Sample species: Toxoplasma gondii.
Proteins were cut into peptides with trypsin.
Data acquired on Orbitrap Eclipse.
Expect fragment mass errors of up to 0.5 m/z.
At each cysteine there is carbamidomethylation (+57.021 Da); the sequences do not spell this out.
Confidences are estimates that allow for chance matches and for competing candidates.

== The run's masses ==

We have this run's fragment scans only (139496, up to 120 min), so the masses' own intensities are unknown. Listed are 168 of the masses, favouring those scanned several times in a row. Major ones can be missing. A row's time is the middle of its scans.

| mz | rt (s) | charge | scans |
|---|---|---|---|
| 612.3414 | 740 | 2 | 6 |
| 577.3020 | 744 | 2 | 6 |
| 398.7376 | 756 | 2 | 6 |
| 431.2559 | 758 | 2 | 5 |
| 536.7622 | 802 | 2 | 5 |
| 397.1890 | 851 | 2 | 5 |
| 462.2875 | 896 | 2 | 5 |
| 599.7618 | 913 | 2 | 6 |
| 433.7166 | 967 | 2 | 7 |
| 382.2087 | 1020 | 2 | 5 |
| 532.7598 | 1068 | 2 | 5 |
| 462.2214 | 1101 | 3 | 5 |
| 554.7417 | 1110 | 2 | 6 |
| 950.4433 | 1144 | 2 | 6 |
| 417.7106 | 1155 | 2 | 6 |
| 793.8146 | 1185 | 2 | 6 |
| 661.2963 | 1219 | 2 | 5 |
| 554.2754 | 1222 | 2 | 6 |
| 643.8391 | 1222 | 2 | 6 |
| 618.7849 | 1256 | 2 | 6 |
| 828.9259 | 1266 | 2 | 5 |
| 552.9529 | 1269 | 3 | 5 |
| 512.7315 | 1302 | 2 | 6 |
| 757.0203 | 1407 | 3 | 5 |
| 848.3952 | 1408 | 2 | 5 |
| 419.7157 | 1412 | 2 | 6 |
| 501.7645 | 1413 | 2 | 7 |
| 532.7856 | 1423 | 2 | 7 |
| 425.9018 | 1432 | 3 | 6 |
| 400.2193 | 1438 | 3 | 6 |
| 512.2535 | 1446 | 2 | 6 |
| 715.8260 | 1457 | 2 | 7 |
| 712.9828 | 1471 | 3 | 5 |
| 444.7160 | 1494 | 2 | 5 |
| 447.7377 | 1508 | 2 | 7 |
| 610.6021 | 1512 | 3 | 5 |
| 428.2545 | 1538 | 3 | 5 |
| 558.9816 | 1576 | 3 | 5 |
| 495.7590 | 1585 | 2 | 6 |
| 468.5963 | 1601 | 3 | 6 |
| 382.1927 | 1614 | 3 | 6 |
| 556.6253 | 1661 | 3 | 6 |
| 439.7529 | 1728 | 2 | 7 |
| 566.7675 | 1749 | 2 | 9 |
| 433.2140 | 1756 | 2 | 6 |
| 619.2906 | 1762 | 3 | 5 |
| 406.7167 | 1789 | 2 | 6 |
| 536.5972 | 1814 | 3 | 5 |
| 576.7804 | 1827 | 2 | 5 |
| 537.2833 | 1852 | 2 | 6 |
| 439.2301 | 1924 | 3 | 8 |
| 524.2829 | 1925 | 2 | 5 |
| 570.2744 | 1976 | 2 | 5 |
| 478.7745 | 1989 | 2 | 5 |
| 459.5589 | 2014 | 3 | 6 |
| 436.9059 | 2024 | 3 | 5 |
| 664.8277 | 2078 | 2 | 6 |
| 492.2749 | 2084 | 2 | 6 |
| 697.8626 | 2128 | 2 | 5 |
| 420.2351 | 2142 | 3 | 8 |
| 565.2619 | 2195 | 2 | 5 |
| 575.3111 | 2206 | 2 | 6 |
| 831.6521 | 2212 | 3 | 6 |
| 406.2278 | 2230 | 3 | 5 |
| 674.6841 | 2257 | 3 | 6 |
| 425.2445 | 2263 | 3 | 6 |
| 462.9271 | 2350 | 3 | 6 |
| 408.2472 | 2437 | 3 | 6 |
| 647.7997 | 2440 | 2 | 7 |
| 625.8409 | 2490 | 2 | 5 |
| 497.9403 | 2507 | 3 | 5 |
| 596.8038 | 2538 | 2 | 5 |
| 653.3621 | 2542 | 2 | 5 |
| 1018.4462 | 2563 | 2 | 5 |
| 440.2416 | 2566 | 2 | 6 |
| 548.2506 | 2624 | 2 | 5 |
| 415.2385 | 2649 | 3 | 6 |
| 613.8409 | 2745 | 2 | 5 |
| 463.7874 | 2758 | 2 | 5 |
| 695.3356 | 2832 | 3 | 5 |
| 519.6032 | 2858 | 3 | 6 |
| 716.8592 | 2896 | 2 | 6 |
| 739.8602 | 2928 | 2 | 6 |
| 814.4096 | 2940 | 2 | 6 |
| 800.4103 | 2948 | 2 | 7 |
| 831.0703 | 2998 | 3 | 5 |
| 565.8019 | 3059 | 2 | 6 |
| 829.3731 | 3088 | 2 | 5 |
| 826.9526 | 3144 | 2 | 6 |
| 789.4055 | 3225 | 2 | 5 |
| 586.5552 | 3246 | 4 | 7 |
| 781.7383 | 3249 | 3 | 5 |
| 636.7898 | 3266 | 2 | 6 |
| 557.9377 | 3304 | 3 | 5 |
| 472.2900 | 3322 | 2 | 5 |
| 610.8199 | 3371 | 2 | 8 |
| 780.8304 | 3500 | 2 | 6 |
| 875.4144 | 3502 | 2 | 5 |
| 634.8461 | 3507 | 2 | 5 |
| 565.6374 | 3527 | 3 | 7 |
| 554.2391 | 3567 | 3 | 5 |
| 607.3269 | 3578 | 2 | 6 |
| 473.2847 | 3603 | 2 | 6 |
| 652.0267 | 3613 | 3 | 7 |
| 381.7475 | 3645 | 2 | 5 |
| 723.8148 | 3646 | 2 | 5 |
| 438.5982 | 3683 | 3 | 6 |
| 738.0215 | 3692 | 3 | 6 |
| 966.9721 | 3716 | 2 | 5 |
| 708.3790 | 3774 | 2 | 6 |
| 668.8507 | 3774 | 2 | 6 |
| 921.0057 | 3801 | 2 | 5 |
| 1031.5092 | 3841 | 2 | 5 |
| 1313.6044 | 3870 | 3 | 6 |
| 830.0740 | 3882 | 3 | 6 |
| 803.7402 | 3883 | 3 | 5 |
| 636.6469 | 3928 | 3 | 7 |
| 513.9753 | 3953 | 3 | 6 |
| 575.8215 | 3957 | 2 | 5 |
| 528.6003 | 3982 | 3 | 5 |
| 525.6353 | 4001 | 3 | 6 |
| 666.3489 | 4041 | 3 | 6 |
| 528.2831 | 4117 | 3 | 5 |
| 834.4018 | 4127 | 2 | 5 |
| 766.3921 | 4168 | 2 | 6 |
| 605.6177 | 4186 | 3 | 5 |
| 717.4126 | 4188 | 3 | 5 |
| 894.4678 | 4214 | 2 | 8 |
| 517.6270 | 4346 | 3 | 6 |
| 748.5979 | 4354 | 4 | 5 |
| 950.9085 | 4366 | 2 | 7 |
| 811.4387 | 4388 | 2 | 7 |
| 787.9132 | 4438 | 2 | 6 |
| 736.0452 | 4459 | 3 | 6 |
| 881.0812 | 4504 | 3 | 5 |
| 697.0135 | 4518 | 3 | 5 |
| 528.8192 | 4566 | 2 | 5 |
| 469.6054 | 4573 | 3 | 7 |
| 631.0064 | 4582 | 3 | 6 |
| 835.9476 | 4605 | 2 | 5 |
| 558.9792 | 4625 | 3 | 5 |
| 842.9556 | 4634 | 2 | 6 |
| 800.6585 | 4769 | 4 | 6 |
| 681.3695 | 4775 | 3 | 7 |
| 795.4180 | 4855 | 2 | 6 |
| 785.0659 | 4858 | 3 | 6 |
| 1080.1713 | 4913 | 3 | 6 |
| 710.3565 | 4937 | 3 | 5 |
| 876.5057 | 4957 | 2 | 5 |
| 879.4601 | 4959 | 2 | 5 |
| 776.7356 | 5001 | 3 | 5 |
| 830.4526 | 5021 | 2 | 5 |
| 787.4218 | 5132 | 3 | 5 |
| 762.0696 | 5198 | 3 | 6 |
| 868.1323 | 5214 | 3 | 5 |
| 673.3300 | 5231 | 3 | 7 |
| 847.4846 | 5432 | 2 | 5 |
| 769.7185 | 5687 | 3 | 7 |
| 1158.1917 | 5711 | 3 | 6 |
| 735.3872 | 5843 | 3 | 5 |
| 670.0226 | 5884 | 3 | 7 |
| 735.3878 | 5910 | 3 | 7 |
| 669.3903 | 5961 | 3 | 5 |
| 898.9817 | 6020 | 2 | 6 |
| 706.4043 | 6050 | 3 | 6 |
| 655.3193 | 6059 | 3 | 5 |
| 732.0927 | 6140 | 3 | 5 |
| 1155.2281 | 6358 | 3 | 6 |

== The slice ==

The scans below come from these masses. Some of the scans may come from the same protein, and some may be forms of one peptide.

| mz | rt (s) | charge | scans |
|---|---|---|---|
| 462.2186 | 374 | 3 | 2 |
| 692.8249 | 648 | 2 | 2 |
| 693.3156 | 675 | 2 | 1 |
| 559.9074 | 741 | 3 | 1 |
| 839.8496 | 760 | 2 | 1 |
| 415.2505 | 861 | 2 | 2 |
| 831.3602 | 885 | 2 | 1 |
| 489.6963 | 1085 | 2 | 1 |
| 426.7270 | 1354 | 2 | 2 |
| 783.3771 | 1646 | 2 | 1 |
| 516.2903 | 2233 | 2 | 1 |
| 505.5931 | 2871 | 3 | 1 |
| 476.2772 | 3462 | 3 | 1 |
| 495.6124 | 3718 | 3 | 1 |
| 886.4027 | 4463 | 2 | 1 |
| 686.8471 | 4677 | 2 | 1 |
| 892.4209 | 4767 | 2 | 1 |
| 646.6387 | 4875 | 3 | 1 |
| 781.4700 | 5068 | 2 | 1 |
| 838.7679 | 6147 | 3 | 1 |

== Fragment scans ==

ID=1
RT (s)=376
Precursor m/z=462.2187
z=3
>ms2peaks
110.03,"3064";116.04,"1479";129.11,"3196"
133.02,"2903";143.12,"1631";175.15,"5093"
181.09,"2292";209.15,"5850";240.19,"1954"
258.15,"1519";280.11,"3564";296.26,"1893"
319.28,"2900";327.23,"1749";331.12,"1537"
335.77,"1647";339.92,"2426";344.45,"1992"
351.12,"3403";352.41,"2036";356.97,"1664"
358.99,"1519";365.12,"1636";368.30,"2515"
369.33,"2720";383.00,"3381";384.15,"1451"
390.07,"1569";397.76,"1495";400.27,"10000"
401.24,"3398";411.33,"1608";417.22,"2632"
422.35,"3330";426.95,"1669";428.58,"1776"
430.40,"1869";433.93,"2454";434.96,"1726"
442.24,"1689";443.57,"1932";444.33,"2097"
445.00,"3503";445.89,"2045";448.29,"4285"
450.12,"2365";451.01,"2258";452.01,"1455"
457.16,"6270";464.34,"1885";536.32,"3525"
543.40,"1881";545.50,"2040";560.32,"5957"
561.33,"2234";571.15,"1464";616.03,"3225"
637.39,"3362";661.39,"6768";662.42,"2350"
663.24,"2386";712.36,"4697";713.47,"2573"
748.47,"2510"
Candidates, best first:
- AHAAANTSTCPQR (prob. 99%)
Fragment matches:
| m/z | ion |
|---|---|
| 110.03 | immonium H |
| 175.15 | y1 |
| 209.15 | b2 |
| 280.11 | b3 |
| 319.28 | b7^2 |
| 351.12 | b4 |
| 400.27 | y3 |
| 401.24 | y3 M+1 |
| 422.35 | b5 |
| 536.32 | b6 |
| 560.32 | y4 |
| 561.33 | y4 M+1 |
| 637.39 | b7 |
| 661.39 | y5 |
| 662.42 | y5 M+1 |
| 748.47 | y6 |

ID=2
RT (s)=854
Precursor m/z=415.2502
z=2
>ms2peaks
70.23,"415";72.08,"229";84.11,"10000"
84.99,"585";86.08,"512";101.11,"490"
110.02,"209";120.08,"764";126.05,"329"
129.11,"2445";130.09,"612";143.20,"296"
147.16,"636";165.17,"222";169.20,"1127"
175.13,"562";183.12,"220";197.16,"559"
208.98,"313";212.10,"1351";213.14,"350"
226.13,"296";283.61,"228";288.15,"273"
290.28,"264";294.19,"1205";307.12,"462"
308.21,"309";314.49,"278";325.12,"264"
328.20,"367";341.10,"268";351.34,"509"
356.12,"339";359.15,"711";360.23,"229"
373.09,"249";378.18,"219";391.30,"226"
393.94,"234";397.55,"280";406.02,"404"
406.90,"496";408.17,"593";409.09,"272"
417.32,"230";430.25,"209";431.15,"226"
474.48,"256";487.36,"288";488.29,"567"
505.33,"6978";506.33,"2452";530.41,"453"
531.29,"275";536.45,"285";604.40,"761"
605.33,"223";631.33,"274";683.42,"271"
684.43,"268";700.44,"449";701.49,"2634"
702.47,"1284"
Candidates, best first:
- KPVPNFK (prob. 99%)
Fragment matches:
| m/z | ion |
|---|---|
| 72.08 | immonium V |
| 101.11 | a1 |
| 120.08 | immonium F |
| 129.11 | y1-H2O |
| 147.16 | y1 |
| 226.13 | b2 |
| 294.19 | y2 |
| 408.17 | y3 |
| 488.29 | y4-NH3 |
| 505.33 | y4 |
| 506.33 | y4 M+1 |
| 536.45 | b5 |
| 604.40 | y5 |
| 605.33 | y5 M+1 |
| 683.42 | b6 |
| 701.49 | y6 |
| 702.47 | y6 M+1 |

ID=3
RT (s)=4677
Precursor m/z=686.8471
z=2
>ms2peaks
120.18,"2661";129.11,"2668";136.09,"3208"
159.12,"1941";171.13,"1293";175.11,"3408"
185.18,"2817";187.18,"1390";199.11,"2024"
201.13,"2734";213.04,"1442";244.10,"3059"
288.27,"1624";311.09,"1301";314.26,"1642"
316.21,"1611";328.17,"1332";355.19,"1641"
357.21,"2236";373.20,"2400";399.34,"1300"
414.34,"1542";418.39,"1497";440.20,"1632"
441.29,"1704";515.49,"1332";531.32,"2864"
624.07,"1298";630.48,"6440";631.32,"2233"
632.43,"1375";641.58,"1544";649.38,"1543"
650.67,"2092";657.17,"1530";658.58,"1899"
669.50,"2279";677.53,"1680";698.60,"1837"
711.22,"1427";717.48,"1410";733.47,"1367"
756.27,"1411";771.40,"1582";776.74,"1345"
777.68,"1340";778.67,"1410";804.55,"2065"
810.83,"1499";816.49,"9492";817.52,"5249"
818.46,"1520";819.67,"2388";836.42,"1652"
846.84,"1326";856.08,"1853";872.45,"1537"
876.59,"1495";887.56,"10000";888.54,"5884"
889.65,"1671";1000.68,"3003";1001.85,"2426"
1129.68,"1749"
Candidates, best first:
- GDAELAWVNELR (prob. 99%)
Fragment matches:
| m/z | ion |
|---|---|
| 159.12 | immonium W |
| 175.11 | y1 |
| 244.10 | b3 |
| 288.27 | y2 |
| 355.19 | b4-H2O |
| 373.20 | b4 |
| 531.32 | y4 |
| 630.48 | y5 |
| 631.32 | y5 M+1 |
| 658.58 | y11^2 |
| 816.49 | y6 |
| 817.52 | y6 M+1 |
| 887.56 | y7 |
| 888.54 | y7 M+1 |
| 1000.68 | y8 |
| 1001.85 | y8 M+1 |
| 1129.68 | y9 |

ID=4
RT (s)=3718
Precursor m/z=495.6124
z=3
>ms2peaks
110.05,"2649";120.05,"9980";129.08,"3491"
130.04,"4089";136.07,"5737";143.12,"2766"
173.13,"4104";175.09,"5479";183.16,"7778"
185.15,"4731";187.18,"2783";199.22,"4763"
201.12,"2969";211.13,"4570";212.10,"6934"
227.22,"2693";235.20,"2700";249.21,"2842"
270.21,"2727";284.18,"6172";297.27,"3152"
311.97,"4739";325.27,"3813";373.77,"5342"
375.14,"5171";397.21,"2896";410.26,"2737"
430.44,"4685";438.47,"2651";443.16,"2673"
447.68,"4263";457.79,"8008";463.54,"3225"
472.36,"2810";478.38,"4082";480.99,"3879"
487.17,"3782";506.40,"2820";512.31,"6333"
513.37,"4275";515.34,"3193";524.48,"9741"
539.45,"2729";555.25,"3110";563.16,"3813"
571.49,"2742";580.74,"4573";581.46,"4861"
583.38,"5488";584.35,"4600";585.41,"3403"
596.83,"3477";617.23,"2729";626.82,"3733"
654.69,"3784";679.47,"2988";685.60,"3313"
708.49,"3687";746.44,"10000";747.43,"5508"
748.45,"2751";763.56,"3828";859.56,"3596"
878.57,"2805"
Candidates, best first:
- GGPLLSTIYAHSLR (prob. 99%)
Fragment matches:
| m/z | ion |
|---|---|
| 110.05 | immonium H |
| 136.07 | immonium Y |
| 175.09 | y1 |
| 212.10 | b3 |
| 270.21 | y2-H2O |
| 325.27 | b4 |
| 375.14 | y3 |
| 410.26 | a5 |
| 430.44 | y7^2 |
| 480.99 | y8^2 |
| 487.17 | b10^2 |
| 512.31 | y4 |
| 524.48 | y9^2 |
| 580.74 | y10^2 |
| 583.38 | y5 |
| 746.44 | y6 |
| 747.43 | y6 M+1 |
| 859.56 | y7 |

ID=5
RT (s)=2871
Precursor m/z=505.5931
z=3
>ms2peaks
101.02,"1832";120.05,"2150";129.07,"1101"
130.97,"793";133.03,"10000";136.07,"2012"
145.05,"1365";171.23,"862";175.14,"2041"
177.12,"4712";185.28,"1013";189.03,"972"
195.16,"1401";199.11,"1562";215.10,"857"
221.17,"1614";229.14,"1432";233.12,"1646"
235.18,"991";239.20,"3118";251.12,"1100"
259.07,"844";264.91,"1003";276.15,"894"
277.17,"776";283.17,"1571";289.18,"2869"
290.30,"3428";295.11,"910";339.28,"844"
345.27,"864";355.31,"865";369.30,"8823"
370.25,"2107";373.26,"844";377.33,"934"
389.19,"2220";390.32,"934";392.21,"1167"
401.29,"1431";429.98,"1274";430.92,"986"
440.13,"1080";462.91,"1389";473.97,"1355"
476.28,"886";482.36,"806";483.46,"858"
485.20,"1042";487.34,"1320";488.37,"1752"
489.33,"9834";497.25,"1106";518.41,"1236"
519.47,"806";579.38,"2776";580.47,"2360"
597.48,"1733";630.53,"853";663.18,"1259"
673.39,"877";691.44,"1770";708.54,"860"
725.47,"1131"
Candidates, best first:
- M(ox)QLSTNVQLDPPR (prob. 99%)
Fragment matches:
| m/z | ion |
|---|---|
| 120.05 | a1 |
| 175.14 | y1 |
| 276.15 | b2 |
| 369.30 | y3 |
| 370.25 | y3 M+1 |
| 389.19 | b3 |
| 476.28 | b4 |
| 597.48 | y5 |
| 691.44 | b6 |
| 725.47 | y6 |

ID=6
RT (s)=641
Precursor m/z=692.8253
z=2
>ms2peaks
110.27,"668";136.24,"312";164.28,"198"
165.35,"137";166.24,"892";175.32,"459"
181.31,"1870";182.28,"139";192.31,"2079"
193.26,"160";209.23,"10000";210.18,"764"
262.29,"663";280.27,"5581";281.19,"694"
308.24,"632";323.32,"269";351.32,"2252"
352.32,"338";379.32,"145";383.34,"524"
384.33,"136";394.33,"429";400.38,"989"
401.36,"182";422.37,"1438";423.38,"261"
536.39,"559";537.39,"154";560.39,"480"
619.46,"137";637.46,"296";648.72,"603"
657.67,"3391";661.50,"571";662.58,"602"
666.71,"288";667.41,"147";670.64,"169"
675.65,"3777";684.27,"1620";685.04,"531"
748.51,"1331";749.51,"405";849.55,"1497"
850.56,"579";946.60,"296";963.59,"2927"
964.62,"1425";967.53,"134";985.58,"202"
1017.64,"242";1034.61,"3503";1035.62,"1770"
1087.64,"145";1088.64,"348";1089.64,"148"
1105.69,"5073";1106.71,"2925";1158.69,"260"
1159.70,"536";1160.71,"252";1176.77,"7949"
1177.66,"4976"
The same neutral mass as scan 1, in a different charge state, but 4 min later. The peaks in common include that scan's b5, b6, b7, y1, y3, y4, y5 and y6.
Candidates, best first:
- AHAAANTSTCPQR (prob. 99%)
Fragment matches:
| m/z | ion |
|---|---|
| 110.27 | immonium H |
| 175.32 | y1 |
| 181.31 | a2 |
| 209.23 | b2 |
| 262.29 | b3-H2O |
| 280.27 | b3 |
| 323.32 | a4 |
| 351.32 | b4 |
| 352.32 | b4 M+1 |
| 383.34 | y3-NH3 |
| 384.33 | y3-NH3 M+1 |
| 394.33 | a5 |
| 400.38 | y3 |
| 401.36 | y3 M+1 |
| 422.37 | b5 |
| 423.38 | b5 M+1 |
| 536.39 | b6 |
| 537.39 | b6 M+1 |
| 560.39 | y4 |
| 619.46 | b7-H2O |
| 637.46 | b7 |
| 657.67 | y12^2 |
| 661.50 | y5 |
| 684.27 | parent-H2O^2 |
| 748.51 | y6 |
| 749.51 | y6 M+1 |
| 849.55 | y7 |
| 850.56 | y7 M+1 |
| 946.60 | y8-NH3 |
| 963.59 | y8 |
| 964.62 | y8 M+1 |
| 967.53 | b10-H2O |
| 985.58 | b10 |
| 1017.64 | y9-NH3 |
| 1034.61 | y9 |
| 1035.62 | y9 M+1 |
| 1087.64 | y10-H2O |
| 1088.64 | y10-NH3 |
| 1089.64 | y10-NH3 M+1 |
| 1105.69 | y10 |
| 1106.71 | y10 M+1 |
| 1158.69 | y11-H2O |
| 1159.70 | y11-NH3 |
| 1160.71 | y11-NH3 M+1 |
| 1176.77 | y11 |
| 1177.66 | y11 M+1 |

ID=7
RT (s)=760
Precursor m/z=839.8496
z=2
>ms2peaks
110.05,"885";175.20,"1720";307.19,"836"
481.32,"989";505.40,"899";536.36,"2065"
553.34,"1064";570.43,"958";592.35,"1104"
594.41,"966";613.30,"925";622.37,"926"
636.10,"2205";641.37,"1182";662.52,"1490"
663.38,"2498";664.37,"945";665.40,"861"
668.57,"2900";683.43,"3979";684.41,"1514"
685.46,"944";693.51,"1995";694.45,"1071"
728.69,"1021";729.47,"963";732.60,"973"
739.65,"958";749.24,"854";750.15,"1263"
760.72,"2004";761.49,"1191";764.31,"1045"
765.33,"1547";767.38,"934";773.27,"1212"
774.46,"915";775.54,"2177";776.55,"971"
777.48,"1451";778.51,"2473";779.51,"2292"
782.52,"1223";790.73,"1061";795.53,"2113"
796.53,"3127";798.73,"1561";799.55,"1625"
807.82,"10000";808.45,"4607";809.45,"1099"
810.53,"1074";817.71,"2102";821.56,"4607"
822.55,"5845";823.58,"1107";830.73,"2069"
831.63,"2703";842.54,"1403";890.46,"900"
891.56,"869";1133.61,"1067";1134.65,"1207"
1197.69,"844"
Candidates, best first:
- SAGQHCM(ox)LN(deam)ASGGSER (prob. 95%)
Fragment matches:
| m/z | ion |
|---|---|
| 110.05 | immonium H |
| 175.20 | y1 |
| 481.32 | b5 |
| 505.40 | y5 |
| 592.35 | y6 |
| 613.30 | a6 |
| 641.37 | b6 |
| 663.38 | y7 |
| 664.37 | y7 M+1 |
| 668.57 | y12^2 |
| 732.60 | y13^2 |
| 778.51 | y8 |
| 796.53 | y15^2 |

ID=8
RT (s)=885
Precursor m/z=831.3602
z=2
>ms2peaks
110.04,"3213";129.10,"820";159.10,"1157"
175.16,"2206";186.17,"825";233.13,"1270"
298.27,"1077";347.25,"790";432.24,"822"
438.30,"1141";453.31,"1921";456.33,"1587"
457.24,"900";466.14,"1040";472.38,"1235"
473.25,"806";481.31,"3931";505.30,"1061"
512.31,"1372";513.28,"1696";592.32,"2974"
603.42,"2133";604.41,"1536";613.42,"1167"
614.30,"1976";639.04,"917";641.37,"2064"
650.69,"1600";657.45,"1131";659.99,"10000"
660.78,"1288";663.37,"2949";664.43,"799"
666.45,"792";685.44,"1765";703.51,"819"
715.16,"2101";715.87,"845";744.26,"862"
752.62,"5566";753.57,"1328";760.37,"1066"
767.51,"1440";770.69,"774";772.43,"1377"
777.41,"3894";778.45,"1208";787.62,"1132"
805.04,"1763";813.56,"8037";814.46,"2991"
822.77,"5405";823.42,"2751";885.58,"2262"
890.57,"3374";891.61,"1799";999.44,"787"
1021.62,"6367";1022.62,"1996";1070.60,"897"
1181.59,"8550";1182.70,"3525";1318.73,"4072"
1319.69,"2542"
Against scan 7, the neutral mass is about 16.98 Da lighter. The peaks in common include scan 7's b5, b6, y1, y5, y6 and y7. Shifted by that mass, divided by the ion's charge: that scan's y12^2 to 659.99.
Candidates, best first:
- SAGQHCMLNASGGSER (prob. 99%)
Fragment matches:
| m/z | ion |
|---|---|
| 110.04 | immonium H |
| 159.10 | b2 |
| 175.16 | y1 |
| 453.31 | a5 |
| 481.31 | b5 |
| 505.30 | y5 |
| 592.32 | y6 |
| 613.42 | a6 |
| 641.37 | b6 |
| 659.99 | y12^2 |
| 663.37 | y7 |
| 664.43 | y7 M+1 |
| 752.62 | y14^2 |
| 760.37 | y8-NH3 |
| 772.43 | b7 |
| 777.41 | y8 |
| 778.45 | y8 M+1 |
| 822.77 | parent-H2O^2 |
| 885.58 | b8 |
| 890.57 | y9 |
| 891.61 | y9 M+1 |
| 999.44 | b9 |
| 1021.62 | y10 |
| 1022.62 | y10 M+1 |
| 1070.60 | b10 |
| 1181.59 | y11 |
| 1182.70 | y11 M+1 |
| 1318.73 | y12 |
| 1319.69 | y12 M+1 |

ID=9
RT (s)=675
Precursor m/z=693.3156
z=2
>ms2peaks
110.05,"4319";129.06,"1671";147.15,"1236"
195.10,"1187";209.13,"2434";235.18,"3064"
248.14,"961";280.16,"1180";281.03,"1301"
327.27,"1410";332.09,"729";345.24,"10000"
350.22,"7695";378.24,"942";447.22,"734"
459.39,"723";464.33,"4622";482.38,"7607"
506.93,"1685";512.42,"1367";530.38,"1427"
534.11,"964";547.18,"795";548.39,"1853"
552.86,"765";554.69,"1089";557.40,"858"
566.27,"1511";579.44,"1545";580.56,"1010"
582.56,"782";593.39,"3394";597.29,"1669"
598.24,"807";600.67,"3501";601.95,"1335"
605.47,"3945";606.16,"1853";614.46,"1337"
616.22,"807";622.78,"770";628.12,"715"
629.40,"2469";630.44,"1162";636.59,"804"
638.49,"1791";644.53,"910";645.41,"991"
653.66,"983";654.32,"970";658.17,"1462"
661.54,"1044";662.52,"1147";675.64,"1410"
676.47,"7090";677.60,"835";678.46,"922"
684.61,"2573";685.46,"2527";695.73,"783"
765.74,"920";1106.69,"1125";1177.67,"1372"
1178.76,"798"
Candidates, best first:
- AHAAAN(deam)TSTCPQR (prob. 30%)
- AHAAANTSTCPQ(deam)R (prob. 20%)
The site of the modification is ambiguous.
Fragment matches (top candidate):
| m/z | ion |
|---|---|
| 110.05 | immonium H |
| 209.13 | b2 |
| 280.16 | b3 |
| 661.54 | y5 |
| 684.61 | parent-H2O^2 |
| 1106.69 | y10 |
| 1177.67 | y11 |
| 1178.76 | y11 M+1 |

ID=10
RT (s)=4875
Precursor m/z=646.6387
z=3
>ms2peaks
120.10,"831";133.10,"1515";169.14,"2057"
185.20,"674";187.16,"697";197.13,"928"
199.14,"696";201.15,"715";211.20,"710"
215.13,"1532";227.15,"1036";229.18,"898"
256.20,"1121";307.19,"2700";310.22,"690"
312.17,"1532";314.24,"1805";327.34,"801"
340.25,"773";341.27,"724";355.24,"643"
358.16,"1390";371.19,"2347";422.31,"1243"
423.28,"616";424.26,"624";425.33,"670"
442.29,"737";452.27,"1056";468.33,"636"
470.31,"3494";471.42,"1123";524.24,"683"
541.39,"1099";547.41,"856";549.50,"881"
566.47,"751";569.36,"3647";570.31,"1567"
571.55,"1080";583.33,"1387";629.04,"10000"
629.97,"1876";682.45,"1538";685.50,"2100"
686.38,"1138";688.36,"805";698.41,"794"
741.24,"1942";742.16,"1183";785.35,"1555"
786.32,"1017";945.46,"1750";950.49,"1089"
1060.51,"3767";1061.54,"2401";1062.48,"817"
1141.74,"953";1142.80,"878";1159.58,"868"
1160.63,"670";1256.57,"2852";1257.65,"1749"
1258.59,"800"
Candidates, best first:
- VDVVGVIPVDCSEFDCK (prob. 99%)
Fragment matches:
| m/z | ion |
|---|---|
| 120.10 | immonium F |
| 187.16 | a2 |
| 197.13 | b2-H2O |
| 215.13 | b2 |
| 307.19 | y2 |
| 314.24 | b3 |
| 422.31 | y3 |
| 442.29 | a5 |
| 452.27 | b5-H2O |
| 470.31 | b5 |
| 471.42 | b5 M+1 |
| 541.39 | a6 |
| 569.36 | b6 or y4 |
| 629.04 | y10^2 |
| 682.45 | b7 |
| 685.50 | y11^2 or b13^2 |
| 698.41 | y5 |
| 785.35 | y6 |
| 786.32 | y6 M+1 |
| 945.46 | y7 |
| 1060.51 | y8 |
| 1061.54 | y8 M+1 |
| 1159.58 | y9 |
| 1160.63 | y9 M+1 |
| 1256.57 | y10 |
| 1257.65 | y10 M+1 |

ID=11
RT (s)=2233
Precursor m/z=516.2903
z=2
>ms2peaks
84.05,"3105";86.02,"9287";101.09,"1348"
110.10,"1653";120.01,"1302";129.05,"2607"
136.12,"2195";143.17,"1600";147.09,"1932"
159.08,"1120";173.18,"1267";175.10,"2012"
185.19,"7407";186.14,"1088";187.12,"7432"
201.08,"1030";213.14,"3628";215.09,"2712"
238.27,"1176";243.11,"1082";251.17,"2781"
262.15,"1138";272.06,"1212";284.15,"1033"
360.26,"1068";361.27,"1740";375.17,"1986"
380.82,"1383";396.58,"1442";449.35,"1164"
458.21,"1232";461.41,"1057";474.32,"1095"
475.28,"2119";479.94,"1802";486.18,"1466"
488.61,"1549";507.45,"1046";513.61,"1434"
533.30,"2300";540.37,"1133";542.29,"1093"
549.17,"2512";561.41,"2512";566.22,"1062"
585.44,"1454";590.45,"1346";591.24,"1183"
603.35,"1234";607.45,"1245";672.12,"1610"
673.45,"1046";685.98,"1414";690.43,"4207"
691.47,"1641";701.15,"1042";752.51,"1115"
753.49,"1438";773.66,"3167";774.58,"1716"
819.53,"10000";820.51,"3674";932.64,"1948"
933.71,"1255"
Candidates, best first:
- VLEESVLSR (prob. 99%)
Fragment matches:
| m/z | ion |
|---|---|
| 86.02 | immonium L/I |
| 175.10 | y1 |
| 185.19 | a2 |
| 213.14 | b2 |
| 262.15 | y2 |
| 375.17 | y3 |
| 474.32 | y4 |
| 507.45 | parent-H2O^2 |
| 540.37 | b5-H2O |
| 561.41 | y5 |
| 690.43 | y6 |
| 691.47 | y6 M+1 |
| 752.51 | b7-H2O |
| 819.53 | y7 |
| 820.51 | y7 M+1 |
| 932.64 | y8 |
| 933.71 | y8 M+1 |

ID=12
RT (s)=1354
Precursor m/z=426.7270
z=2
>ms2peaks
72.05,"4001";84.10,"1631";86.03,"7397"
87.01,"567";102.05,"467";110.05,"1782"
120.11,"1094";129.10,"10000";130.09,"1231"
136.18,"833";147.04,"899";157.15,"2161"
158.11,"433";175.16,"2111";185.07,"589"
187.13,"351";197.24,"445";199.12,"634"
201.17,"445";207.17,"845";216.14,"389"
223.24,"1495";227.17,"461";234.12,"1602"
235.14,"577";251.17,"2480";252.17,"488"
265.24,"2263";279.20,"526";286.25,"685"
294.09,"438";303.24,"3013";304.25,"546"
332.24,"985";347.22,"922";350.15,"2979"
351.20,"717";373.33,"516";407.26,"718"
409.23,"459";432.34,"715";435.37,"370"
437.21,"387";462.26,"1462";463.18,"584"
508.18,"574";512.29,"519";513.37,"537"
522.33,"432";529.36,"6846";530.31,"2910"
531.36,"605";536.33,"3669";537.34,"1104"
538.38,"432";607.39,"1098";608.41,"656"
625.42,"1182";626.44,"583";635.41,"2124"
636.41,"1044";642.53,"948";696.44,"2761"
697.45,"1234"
Candidates, best first:
- GVAYDLSK (prob. 95%)
Fragment matches:
| m/z | ion |
|---|---|
| 72.05 | immonium V |
| 86.03 | immonium L/I |
| 129.10 | a2 |
| 136.18 | immonium Y |
| 147.04 | y1 |
| 157.15 | b2 |
| 216.14 | y2-H2O |
| 234.12 | y2 |
| 347.22 | y3 |
| 462.26 | y4 |
| 463.18 | y4 M+1 |
| 607.39 | y5-H2O |
| 625.42 | y5 |
| 626.44 | y5 M+1 |
| 696.44 | y6 |
| 697.45 | y6 M+1 |

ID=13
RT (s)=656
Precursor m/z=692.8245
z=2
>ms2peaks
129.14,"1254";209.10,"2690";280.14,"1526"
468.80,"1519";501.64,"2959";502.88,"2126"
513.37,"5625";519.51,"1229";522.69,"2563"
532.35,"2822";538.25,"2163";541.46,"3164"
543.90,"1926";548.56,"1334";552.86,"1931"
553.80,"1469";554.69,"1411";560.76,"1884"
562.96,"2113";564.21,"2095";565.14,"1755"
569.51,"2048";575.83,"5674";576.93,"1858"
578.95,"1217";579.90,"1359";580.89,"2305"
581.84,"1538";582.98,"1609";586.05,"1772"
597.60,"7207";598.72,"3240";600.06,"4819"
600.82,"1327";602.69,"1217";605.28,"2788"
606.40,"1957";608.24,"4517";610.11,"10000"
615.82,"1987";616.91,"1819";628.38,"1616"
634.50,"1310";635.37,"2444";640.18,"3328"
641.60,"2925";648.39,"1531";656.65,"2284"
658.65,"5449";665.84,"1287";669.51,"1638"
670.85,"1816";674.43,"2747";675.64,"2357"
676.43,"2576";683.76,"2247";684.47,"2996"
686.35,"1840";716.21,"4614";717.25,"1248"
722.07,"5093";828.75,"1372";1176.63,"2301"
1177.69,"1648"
Same precursor as scan 6 and at about the same time. The peaks in common include that scan's b2, b3 and y11.
Candidates, best first:
- AHAAANTSTCPQR (prob. 85%)
Fragment matches:
| m/z | ion |
|---|---|
| 209.10 | b2 |
| 280.14 | b3 |
| 683.76 | parent-H2O^2 |
| 1176.63 | y11 |
| 1177.69 | y11 M+1 |

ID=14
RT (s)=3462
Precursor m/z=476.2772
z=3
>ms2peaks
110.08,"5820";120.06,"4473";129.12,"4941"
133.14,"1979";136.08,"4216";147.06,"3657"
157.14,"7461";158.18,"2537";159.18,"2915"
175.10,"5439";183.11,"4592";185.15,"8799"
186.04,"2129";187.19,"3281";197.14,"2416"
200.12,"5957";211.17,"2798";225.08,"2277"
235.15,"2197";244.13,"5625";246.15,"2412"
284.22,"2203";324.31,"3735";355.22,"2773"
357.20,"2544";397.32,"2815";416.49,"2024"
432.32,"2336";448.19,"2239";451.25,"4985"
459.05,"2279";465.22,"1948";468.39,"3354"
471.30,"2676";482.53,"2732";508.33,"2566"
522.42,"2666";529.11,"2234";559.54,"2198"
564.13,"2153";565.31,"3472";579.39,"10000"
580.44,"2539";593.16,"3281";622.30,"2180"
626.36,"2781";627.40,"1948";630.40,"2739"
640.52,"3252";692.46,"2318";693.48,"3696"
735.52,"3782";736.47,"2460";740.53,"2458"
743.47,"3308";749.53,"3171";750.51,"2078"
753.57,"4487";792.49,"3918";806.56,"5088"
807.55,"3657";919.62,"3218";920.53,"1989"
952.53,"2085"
Candidates, best first:
- ALVSHLAGVGALYR (prob. 99%)
Fragment matches:
| m/z | ion |
|---|---|
| 110.08 | immonium H |
| 136.08 | immonium Y |
| 157.14 | a2 or y1-H2O |
| 175.10 | y1 |
| 185.15 | b2 |
| 284.22 | b3 |
| 451.25 | y3 |
| 508.33 | b5 |
| 522.42 | y4 |
| 529.11 | y10^2 |
| 579.39 | y5 |
| 580.44 | y5 M+1 |
| 622.30 | y12^2 |
| 692.46 | b7 |
| 735.52 | y7 |
| 749.53 | b8 |
| 806.56 | y8 |
| 919.62 | y9 |
| 920.53 | y9 M+1 |

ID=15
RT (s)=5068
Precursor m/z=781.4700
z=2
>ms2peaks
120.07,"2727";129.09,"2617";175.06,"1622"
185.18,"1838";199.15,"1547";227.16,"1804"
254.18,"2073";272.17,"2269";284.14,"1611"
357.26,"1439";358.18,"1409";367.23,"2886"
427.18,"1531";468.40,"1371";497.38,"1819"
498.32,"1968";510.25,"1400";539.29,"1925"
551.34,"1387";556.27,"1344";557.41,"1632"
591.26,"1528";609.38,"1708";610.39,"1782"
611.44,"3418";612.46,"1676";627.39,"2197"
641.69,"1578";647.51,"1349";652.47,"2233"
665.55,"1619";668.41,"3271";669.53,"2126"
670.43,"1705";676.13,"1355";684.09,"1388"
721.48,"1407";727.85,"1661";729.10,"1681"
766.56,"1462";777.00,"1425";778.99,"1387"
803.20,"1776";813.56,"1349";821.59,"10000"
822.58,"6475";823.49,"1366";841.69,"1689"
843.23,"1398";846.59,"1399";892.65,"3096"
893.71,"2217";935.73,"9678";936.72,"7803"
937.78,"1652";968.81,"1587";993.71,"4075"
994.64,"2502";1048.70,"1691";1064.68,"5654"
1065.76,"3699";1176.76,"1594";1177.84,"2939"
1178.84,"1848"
Candidates, best first:
- LASLIATAPLPPELR (prob. 99%)
Fragment matches:
| m/z | ion |
|---|---|
| 175.06 | y1 |
| 185.18 | b2 |
| 254.18 | b3-H2O |
| 272.17 | b3 |
| 357.26 | a4 |
| 367.23 | b4-H2O |
| 497.38 | y4-NH3 or y9^2 |
| 498.32 | b5 |
| 551.34 | b6-H2O |
| 611.44 | y5 |
| 612.46 | y5 M+1 |
| 652.47 | b7-H2O |
| 821.59 | y7 |
| 822.58 | y7 M+1 |
| 892.65 | y8 |
| 893.71 | y8 M+1 |
| 993.71 | y9 |
| 994.64 | y9 M+1 |
| 1048.70 | b11 |
| 1064.68 | y10 |
| 1065.76 | y10 M+1 |
| 1177.84 | y11 |
| 1178.84 | y11 M+1 |

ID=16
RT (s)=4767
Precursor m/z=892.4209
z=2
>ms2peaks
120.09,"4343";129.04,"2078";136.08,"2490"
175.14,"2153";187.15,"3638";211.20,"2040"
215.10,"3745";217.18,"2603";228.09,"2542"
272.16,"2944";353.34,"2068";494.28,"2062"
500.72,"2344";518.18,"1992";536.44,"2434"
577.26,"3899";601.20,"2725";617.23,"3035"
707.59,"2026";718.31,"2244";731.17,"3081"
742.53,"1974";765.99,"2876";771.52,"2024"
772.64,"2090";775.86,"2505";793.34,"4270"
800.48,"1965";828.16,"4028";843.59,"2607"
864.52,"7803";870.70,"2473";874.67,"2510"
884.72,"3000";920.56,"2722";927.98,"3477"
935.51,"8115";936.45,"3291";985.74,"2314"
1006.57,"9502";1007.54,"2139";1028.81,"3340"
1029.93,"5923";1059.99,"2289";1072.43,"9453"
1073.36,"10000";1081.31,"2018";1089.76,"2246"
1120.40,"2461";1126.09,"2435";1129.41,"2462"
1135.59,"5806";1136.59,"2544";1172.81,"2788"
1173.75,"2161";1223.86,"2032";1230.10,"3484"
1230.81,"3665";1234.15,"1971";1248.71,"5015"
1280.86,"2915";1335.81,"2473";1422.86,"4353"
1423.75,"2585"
Candidates, best first:
- TLFSSLEAAATDSDEAR (prob. 99%)
Fragment matches:
| m/z | ion |
|---|---|
| 120.09 | immonium F |
| 175.14 | y1 |
| 187.15 | a2 |
| 215.10 | b2 |
| 518.18 | b5-H2O |
| 536.44 | b5 |
| 577.26 | y5 |
| 793.34 | y7 |
| 864.52 | y8 |
| 920.56 | b9 |
| 935.51 | y9 |
| 936.45 | y9 M+1 |
| 1006.57 | y10 |
| 1007.54 | y10 M+1 |
| 1135.59 | y11 |
| 1136.59 | y11 M+1 |
| 1248.71 | y12 |
| 1335.81 | y13 |
| 1422.86 | y14 |
| 1423.75 | y14 M+1 |

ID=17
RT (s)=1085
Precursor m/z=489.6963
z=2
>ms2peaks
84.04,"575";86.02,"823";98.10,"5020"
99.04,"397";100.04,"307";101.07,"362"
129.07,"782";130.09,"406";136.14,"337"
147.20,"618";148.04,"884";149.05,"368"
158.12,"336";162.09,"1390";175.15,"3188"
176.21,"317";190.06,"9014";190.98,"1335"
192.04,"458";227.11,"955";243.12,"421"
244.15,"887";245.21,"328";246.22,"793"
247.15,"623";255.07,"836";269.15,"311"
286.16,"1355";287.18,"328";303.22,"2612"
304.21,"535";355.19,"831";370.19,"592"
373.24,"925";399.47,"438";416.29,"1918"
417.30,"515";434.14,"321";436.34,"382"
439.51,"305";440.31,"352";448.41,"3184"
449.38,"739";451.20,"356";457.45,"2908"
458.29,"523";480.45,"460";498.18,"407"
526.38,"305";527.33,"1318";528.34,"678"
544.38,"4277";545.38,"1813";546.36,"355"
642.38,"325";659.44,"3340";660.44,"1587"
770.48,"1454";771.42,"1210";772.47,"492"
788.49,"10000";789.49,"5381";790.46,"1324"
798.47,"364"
Candidates, best first:
- (ac)-M(ox)EDPGESR (prob. 99%)
Fragment matches:
| m/z | ion |
|---|---|
| 158.12 | y1-NH3 |
| 162.09 | a1 |
| 175.15 | y1 |
| 190.06 | b1 |
| 244.15 | y2-H2O |
| 373.24 | y3-H2O |
| 416.29 | b3-H2O |
| 417.30 | b3-H2O M+1 |
| 434.14 | b3 |
| 448.41 | y4 |
| 449.38 | y4 M+1 |
| 527.33 | y5-H2O |
| 642.38 | y6-H2O |
| 789.49 | y7 |
| 790.46 | y7 M+1 |

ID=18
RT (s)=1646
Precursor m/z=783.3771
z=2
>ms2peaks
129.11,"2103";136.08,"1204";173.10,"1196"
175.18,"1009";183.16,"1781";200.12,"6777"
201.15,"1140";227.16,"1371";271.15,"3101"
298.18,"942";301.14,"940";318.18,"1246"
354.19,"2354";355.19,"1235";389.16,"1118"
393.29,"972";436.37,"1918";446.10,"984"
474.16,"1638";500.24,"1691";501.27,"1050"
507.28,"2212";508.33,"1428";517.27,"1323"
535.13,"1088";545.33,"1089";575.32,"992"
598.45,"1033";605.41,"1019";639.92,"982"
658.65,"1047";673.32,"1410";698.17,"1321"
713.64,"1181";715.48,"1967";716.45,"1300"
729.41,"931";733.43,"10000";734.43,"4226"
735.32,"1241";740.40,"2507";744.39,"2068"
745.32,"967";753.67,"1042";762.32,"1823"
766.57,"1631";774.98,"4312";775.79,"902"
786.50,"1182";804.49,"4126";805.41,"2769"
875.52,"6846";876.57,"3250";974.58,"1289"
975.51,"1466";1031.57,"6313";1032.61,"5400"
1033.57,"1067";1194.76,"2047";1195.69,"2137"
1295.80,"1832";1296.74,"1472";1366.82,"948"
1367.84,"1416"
Candidates, best first:
- AQATYGVAAPEASDSK (prob. 99%)
Fragment matches:
| m/z | ion |
|---|---|
| 129.11 | y1-H2O |
| 136.08 | immonium Y |
| 183.16 | b2-NH3 |
| 200.12 | b2 |
| 271.15 | b3 |
| 354.19 | b4-H2O |
| 436.37 | y4 |
| 507.28 | y5 or a5 |
| 517.27 | b5-H2O |
| 535.13 | b5 |
| 575.32 | b6-NH3 |
| 673.32 | b7-H2O |
| 715.48 | y7-H2O |
| 733.43 | y7 |
| 734.43 | y7 M+1 |
| 744.39 | b8-H2O |
| 745.32 | b8-H2O M+1 |
| 762.32 | b8 |
| 786.50 | y8-H2O |
| 804.49 | y8 |
| 805.41 | y8 M+1 |
| 875.52 | y9 |
| 876.57 | y9 M+1 |
| 974.58 | y10 |
| 1031.57 | y11 |
| 1194.76 | y12 |
| 1295.80 | y13 |
| 1296.74 | y13 M+1 |
| 1366.82 | y14 |

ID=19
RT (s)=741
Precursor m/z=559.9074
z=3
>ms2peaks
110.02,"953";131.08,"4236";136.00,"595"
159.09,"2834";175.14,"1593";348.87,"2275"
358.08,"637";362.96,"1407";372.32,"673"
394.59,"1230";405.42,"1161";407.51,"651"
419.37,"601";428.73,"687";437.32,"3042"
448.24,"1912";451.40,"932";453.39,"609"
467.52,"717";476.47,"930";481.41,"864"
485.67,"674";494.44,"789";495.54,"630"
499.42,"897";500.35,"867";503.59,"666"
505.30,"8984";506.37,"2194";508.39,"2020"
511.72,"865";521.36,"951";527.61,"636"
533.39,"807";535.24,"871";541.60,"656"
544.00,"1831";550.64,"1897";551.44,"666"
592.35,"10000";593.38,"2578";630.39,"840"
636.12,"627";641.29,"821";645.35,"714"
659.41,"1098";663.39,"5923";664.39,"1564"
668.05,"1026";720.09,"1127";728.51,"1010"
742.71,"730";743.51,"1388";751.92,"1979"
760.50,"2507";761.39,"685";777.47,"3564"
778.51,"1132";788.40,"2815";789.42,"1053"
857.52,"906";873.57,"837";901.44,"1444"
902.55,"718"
Relative to scan 7, the neutral mass is about 0.98 Da lighter. Shared peaks include that scan's b5, b6, y1, y5, y6 and y7.
Candidates, best first:
- SAGQHCM(ox)LNASGGSER (prob. 99%)
Fragment matches:
| m/z | ion |
|---|---|
| 110.02 | immonium H |
| 131.08 | a2 |
| 159.09 | b2 |
| 175.14 | y1 |
| 448.24 | y4 |
| 451.40 | b8^2 |
| 481.41 | b5 |
| 499.42 | b9-H2O^2 |
| 505.30 | y5 |
| 506.37 | y5 M+1 |
| 508.39 | b9^2 |
| 544.00 | b10^2 |
| 592.35 | y6 |
| 593.38 | y6 M+1 |
| 641.29 | b6 |
| 645.35 | y7-H2O |
| 663.39 | y7 |
| 664.39 | y7 M+1 |
| 668.05 | y12^2 |
| 743.51 | b15-H2O^2 |
| 760.50 | y14^2 |
| 777.47 | y8 |
| 778.51 | y8 M+1 |
| 788.40 | b7 |
| 789.42 | b7 M+1 |
| 901.44 | b8 |
| 902.55 | b8 M+1 |

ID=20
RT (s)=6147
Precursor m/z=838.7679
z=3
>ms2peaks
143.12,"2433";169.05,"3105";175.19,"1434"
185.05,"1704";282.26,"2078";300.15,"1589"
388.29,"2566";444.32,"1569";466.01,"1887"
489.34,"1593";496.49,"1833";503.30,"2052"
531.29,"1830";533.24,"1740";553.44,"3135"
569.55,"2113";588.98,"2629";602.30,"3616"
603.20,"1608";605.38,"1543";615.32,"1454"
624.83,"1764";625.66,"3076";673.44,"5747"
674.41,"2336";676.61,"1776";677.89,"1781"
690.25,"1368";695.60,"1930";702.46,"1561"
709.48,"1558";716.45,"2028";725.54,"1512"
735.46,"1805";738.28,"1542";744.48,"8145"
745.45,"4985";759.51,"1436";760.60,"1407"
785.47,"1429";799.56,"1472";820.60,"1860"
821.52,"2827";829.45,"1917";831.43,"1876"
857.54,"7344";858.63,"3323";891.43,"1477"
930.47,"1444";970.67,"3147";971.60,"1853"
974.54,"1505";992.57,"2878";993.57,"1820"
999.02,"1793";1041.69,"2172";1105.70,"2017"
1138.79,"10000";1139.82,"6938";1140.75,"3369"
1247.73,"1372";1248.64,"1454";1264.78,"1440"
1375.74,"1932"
Candidates, best first:
- EFQGLCAEGIAAQPAILAAVDAAAR via the M+1 peak (prob. 99%)
Fragment matches:
| m/z | ion |
|---|---|
| 175.19 | y1 |
| 388.29 | y4 |
| 444.32 | b4-H2O |
| 503.30 | y5 |
| 553.44 | b10^2 |
| 588.98 | b11^2 |
| 602.30 | y6 |
| 603.20 | y6 M+1 |
| 615.32 | b12-H2O^2 |
| 673.44 | y7 |
| 674.41 | y7 M+1 |
| 735.46 | b6 |
| 744.48 | y8 |
| 745.45 | y8 M+1 |
| 857.54 | y9 |
| 858.63 | y9 M+1 |
| 970.67 | y10 |
| 971.60 | y10 M+1 |
| 974.54 | b9-H2O |
| 992.57 | b9 |
| 993.57 | b9 M+1 |
| 1041.69 | y11 |
| 1105.70 | b10 |
| 1138.79 | y12 |
| 1139.82 | y12 M+1 |
| 1247.73 | b12 |
| 1375.74 | b13 |

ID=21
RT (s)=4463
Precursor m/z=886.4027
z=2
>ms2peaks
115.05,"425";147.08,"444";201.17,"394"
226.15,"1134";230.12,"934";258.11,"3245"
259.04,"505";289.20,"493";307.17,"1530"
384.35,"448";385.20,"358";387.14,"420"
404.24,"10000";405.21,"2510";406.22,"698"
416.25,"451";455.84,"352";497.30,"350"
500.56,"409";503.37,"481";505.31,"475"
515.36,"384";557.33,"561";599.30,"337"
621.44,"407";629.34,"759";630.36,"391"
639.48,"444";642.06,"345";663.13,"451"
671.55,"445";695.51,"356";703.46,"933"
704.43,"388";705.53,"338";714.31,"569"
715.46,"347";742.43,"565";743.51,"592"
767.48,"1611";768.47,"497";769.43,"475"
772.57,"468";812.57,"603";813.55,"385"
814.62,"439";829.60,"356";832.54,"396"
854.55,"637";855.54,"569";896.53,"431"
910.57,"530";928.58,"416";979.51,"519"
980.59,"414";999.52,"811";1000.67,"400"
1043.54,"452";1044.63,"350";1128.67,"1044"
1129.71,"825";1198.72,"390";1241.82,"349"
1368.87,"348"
Candidates, best first:
- ESDPQPTVSWAAVPCQ (prob. 90%)
Fragment matches:
| m/z | ion |
|---|---|
| 147.08 | y1 |
| 289.20 | y2-H2O |
| 307.17 | y2 |
| 387.14 | y3-NH3 |
| 404.24 | y3 |
| 405.21 | y3 M+1 |
| 503.37 | y4 |
| 854.55 | b8 |
| 999.52 | y9-H2O |
| 1368.87 | b13 |

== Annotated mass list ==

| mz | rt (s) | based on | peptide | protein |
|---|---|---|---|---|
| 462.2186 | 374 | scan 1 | AHAAANTSTCPQR | Uncharacterized protein (A0A125YUC9) |
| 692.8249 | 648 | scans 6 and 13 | AHAAANTSTCPQR | Uncharacterized protein (A0A125YUC9) |
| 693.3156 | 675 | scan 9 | AHAAAN(deam)TSTCPQR (only a guess) | Uncharacterized protein (A0A125YUC9), if the peptide is right |
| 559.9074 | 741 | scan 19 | SAGQHCM(ox)LNASGGSER | Uncharacterized protein (A0A125YUC9) |
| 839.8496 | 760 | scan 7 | SAGQHCM(ox)LN(deam)ASGGSER | Uncharacterized protein (A0A125YUC9) |
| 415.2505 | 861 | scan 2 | KPVPNFK | Immune mapped protein 2 N-terminal domain-containing protein (A0A125YJ56) |
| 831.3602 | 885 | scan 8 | SAGQHCMLNASGGSER | Uncharacterized protein (A0A125YUC9) |
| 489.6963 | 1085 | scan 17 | (ac)-M(ox)EDPGESR | Spc97 / Spc98 family protein (A0A125YY96) |
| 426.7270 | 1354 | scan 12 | GVAYDLSK | Immune mapped protein 2 N-terminal domain-containing protein (A0A125YJ56) |
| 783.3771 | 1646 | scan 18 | AQATYGVAAPEASDSK | Spc97 / Spc98 family protein (A0A125YY96) |
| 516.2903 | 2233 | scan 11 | VLEESVLSR | Spc97 / Spc98 family protein (A0A125YY96) |
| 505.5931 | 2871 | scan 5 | M(ox)QLSTNVQLDPPR | Immune mapped protein 2 N-terminal domain-containing protein (A0A125YJ56) |
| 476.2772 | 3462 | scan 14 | ALVSHLAGVGALYR | Spc97 / Spc98 family protein (A0A125YY96) |
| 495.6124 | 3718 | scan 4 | GGPLLSTIYAHSLR | Spc97 / Spc98 family protein (A0A125YY96) |
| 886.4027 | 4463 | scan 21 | ESDPQPTVSWAAVPCQ | Uncharacterized protein (A0A125YUC9) |
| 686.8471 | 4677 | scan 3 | GDAELAWVNELR | Spc97 / Spc98 family protein (A0A125YY96) |
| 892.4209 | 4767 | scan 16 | TLFSSLEAAATDSDEAR | Spc97 / Spc98 family protein (A0A125YY96) |
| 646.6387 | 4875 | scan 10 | VDVVGVIPVDCSEFDCK | Immune mapped protein 2 N-terminal domain-containing protein (A0A125YJ56) |
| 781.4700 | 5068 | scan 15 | LASLIATAPLPPELR | Spc97 / Spc98 family protein (A0A125YY96) |
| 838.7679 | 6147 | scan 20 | EFQGLCAEGIAAQPAILAAVDAAAR via the M+1 peak | Spc97 / Spc98 family protein (A0A125YY96) |

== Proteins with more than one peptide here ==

- Scans 1, 6, 7, 8, 13, 19 and 21: 3 peptides of Uncharacterized protein (TGME49_201760, A0A125YUC9). These scans cover residues 291-319 and 321-336 of its 336 residues. Scan 9 may belong here too.
- Scans 2, 5, 10 and 12: 4 peptides of Immune mapped protein 2 N-terminal domain-containing protein (TGME49_227030, A0A125YJ56). These scans cover residues 50-56, 64-76 and 125-149 of its 170 residues.
- Scans 3, 4, 11, 14, 15, 16, 17, 18 and 20: 9 peptides of Spc97 / Spc98 family protein (TGME49_310130, A0A125YY96). These scans cover residues 1-8, 47-61, 85-93, 97-112, 343-356, 449-462, 632-643, 708-732 and 1033-1049 of its 1427 residues.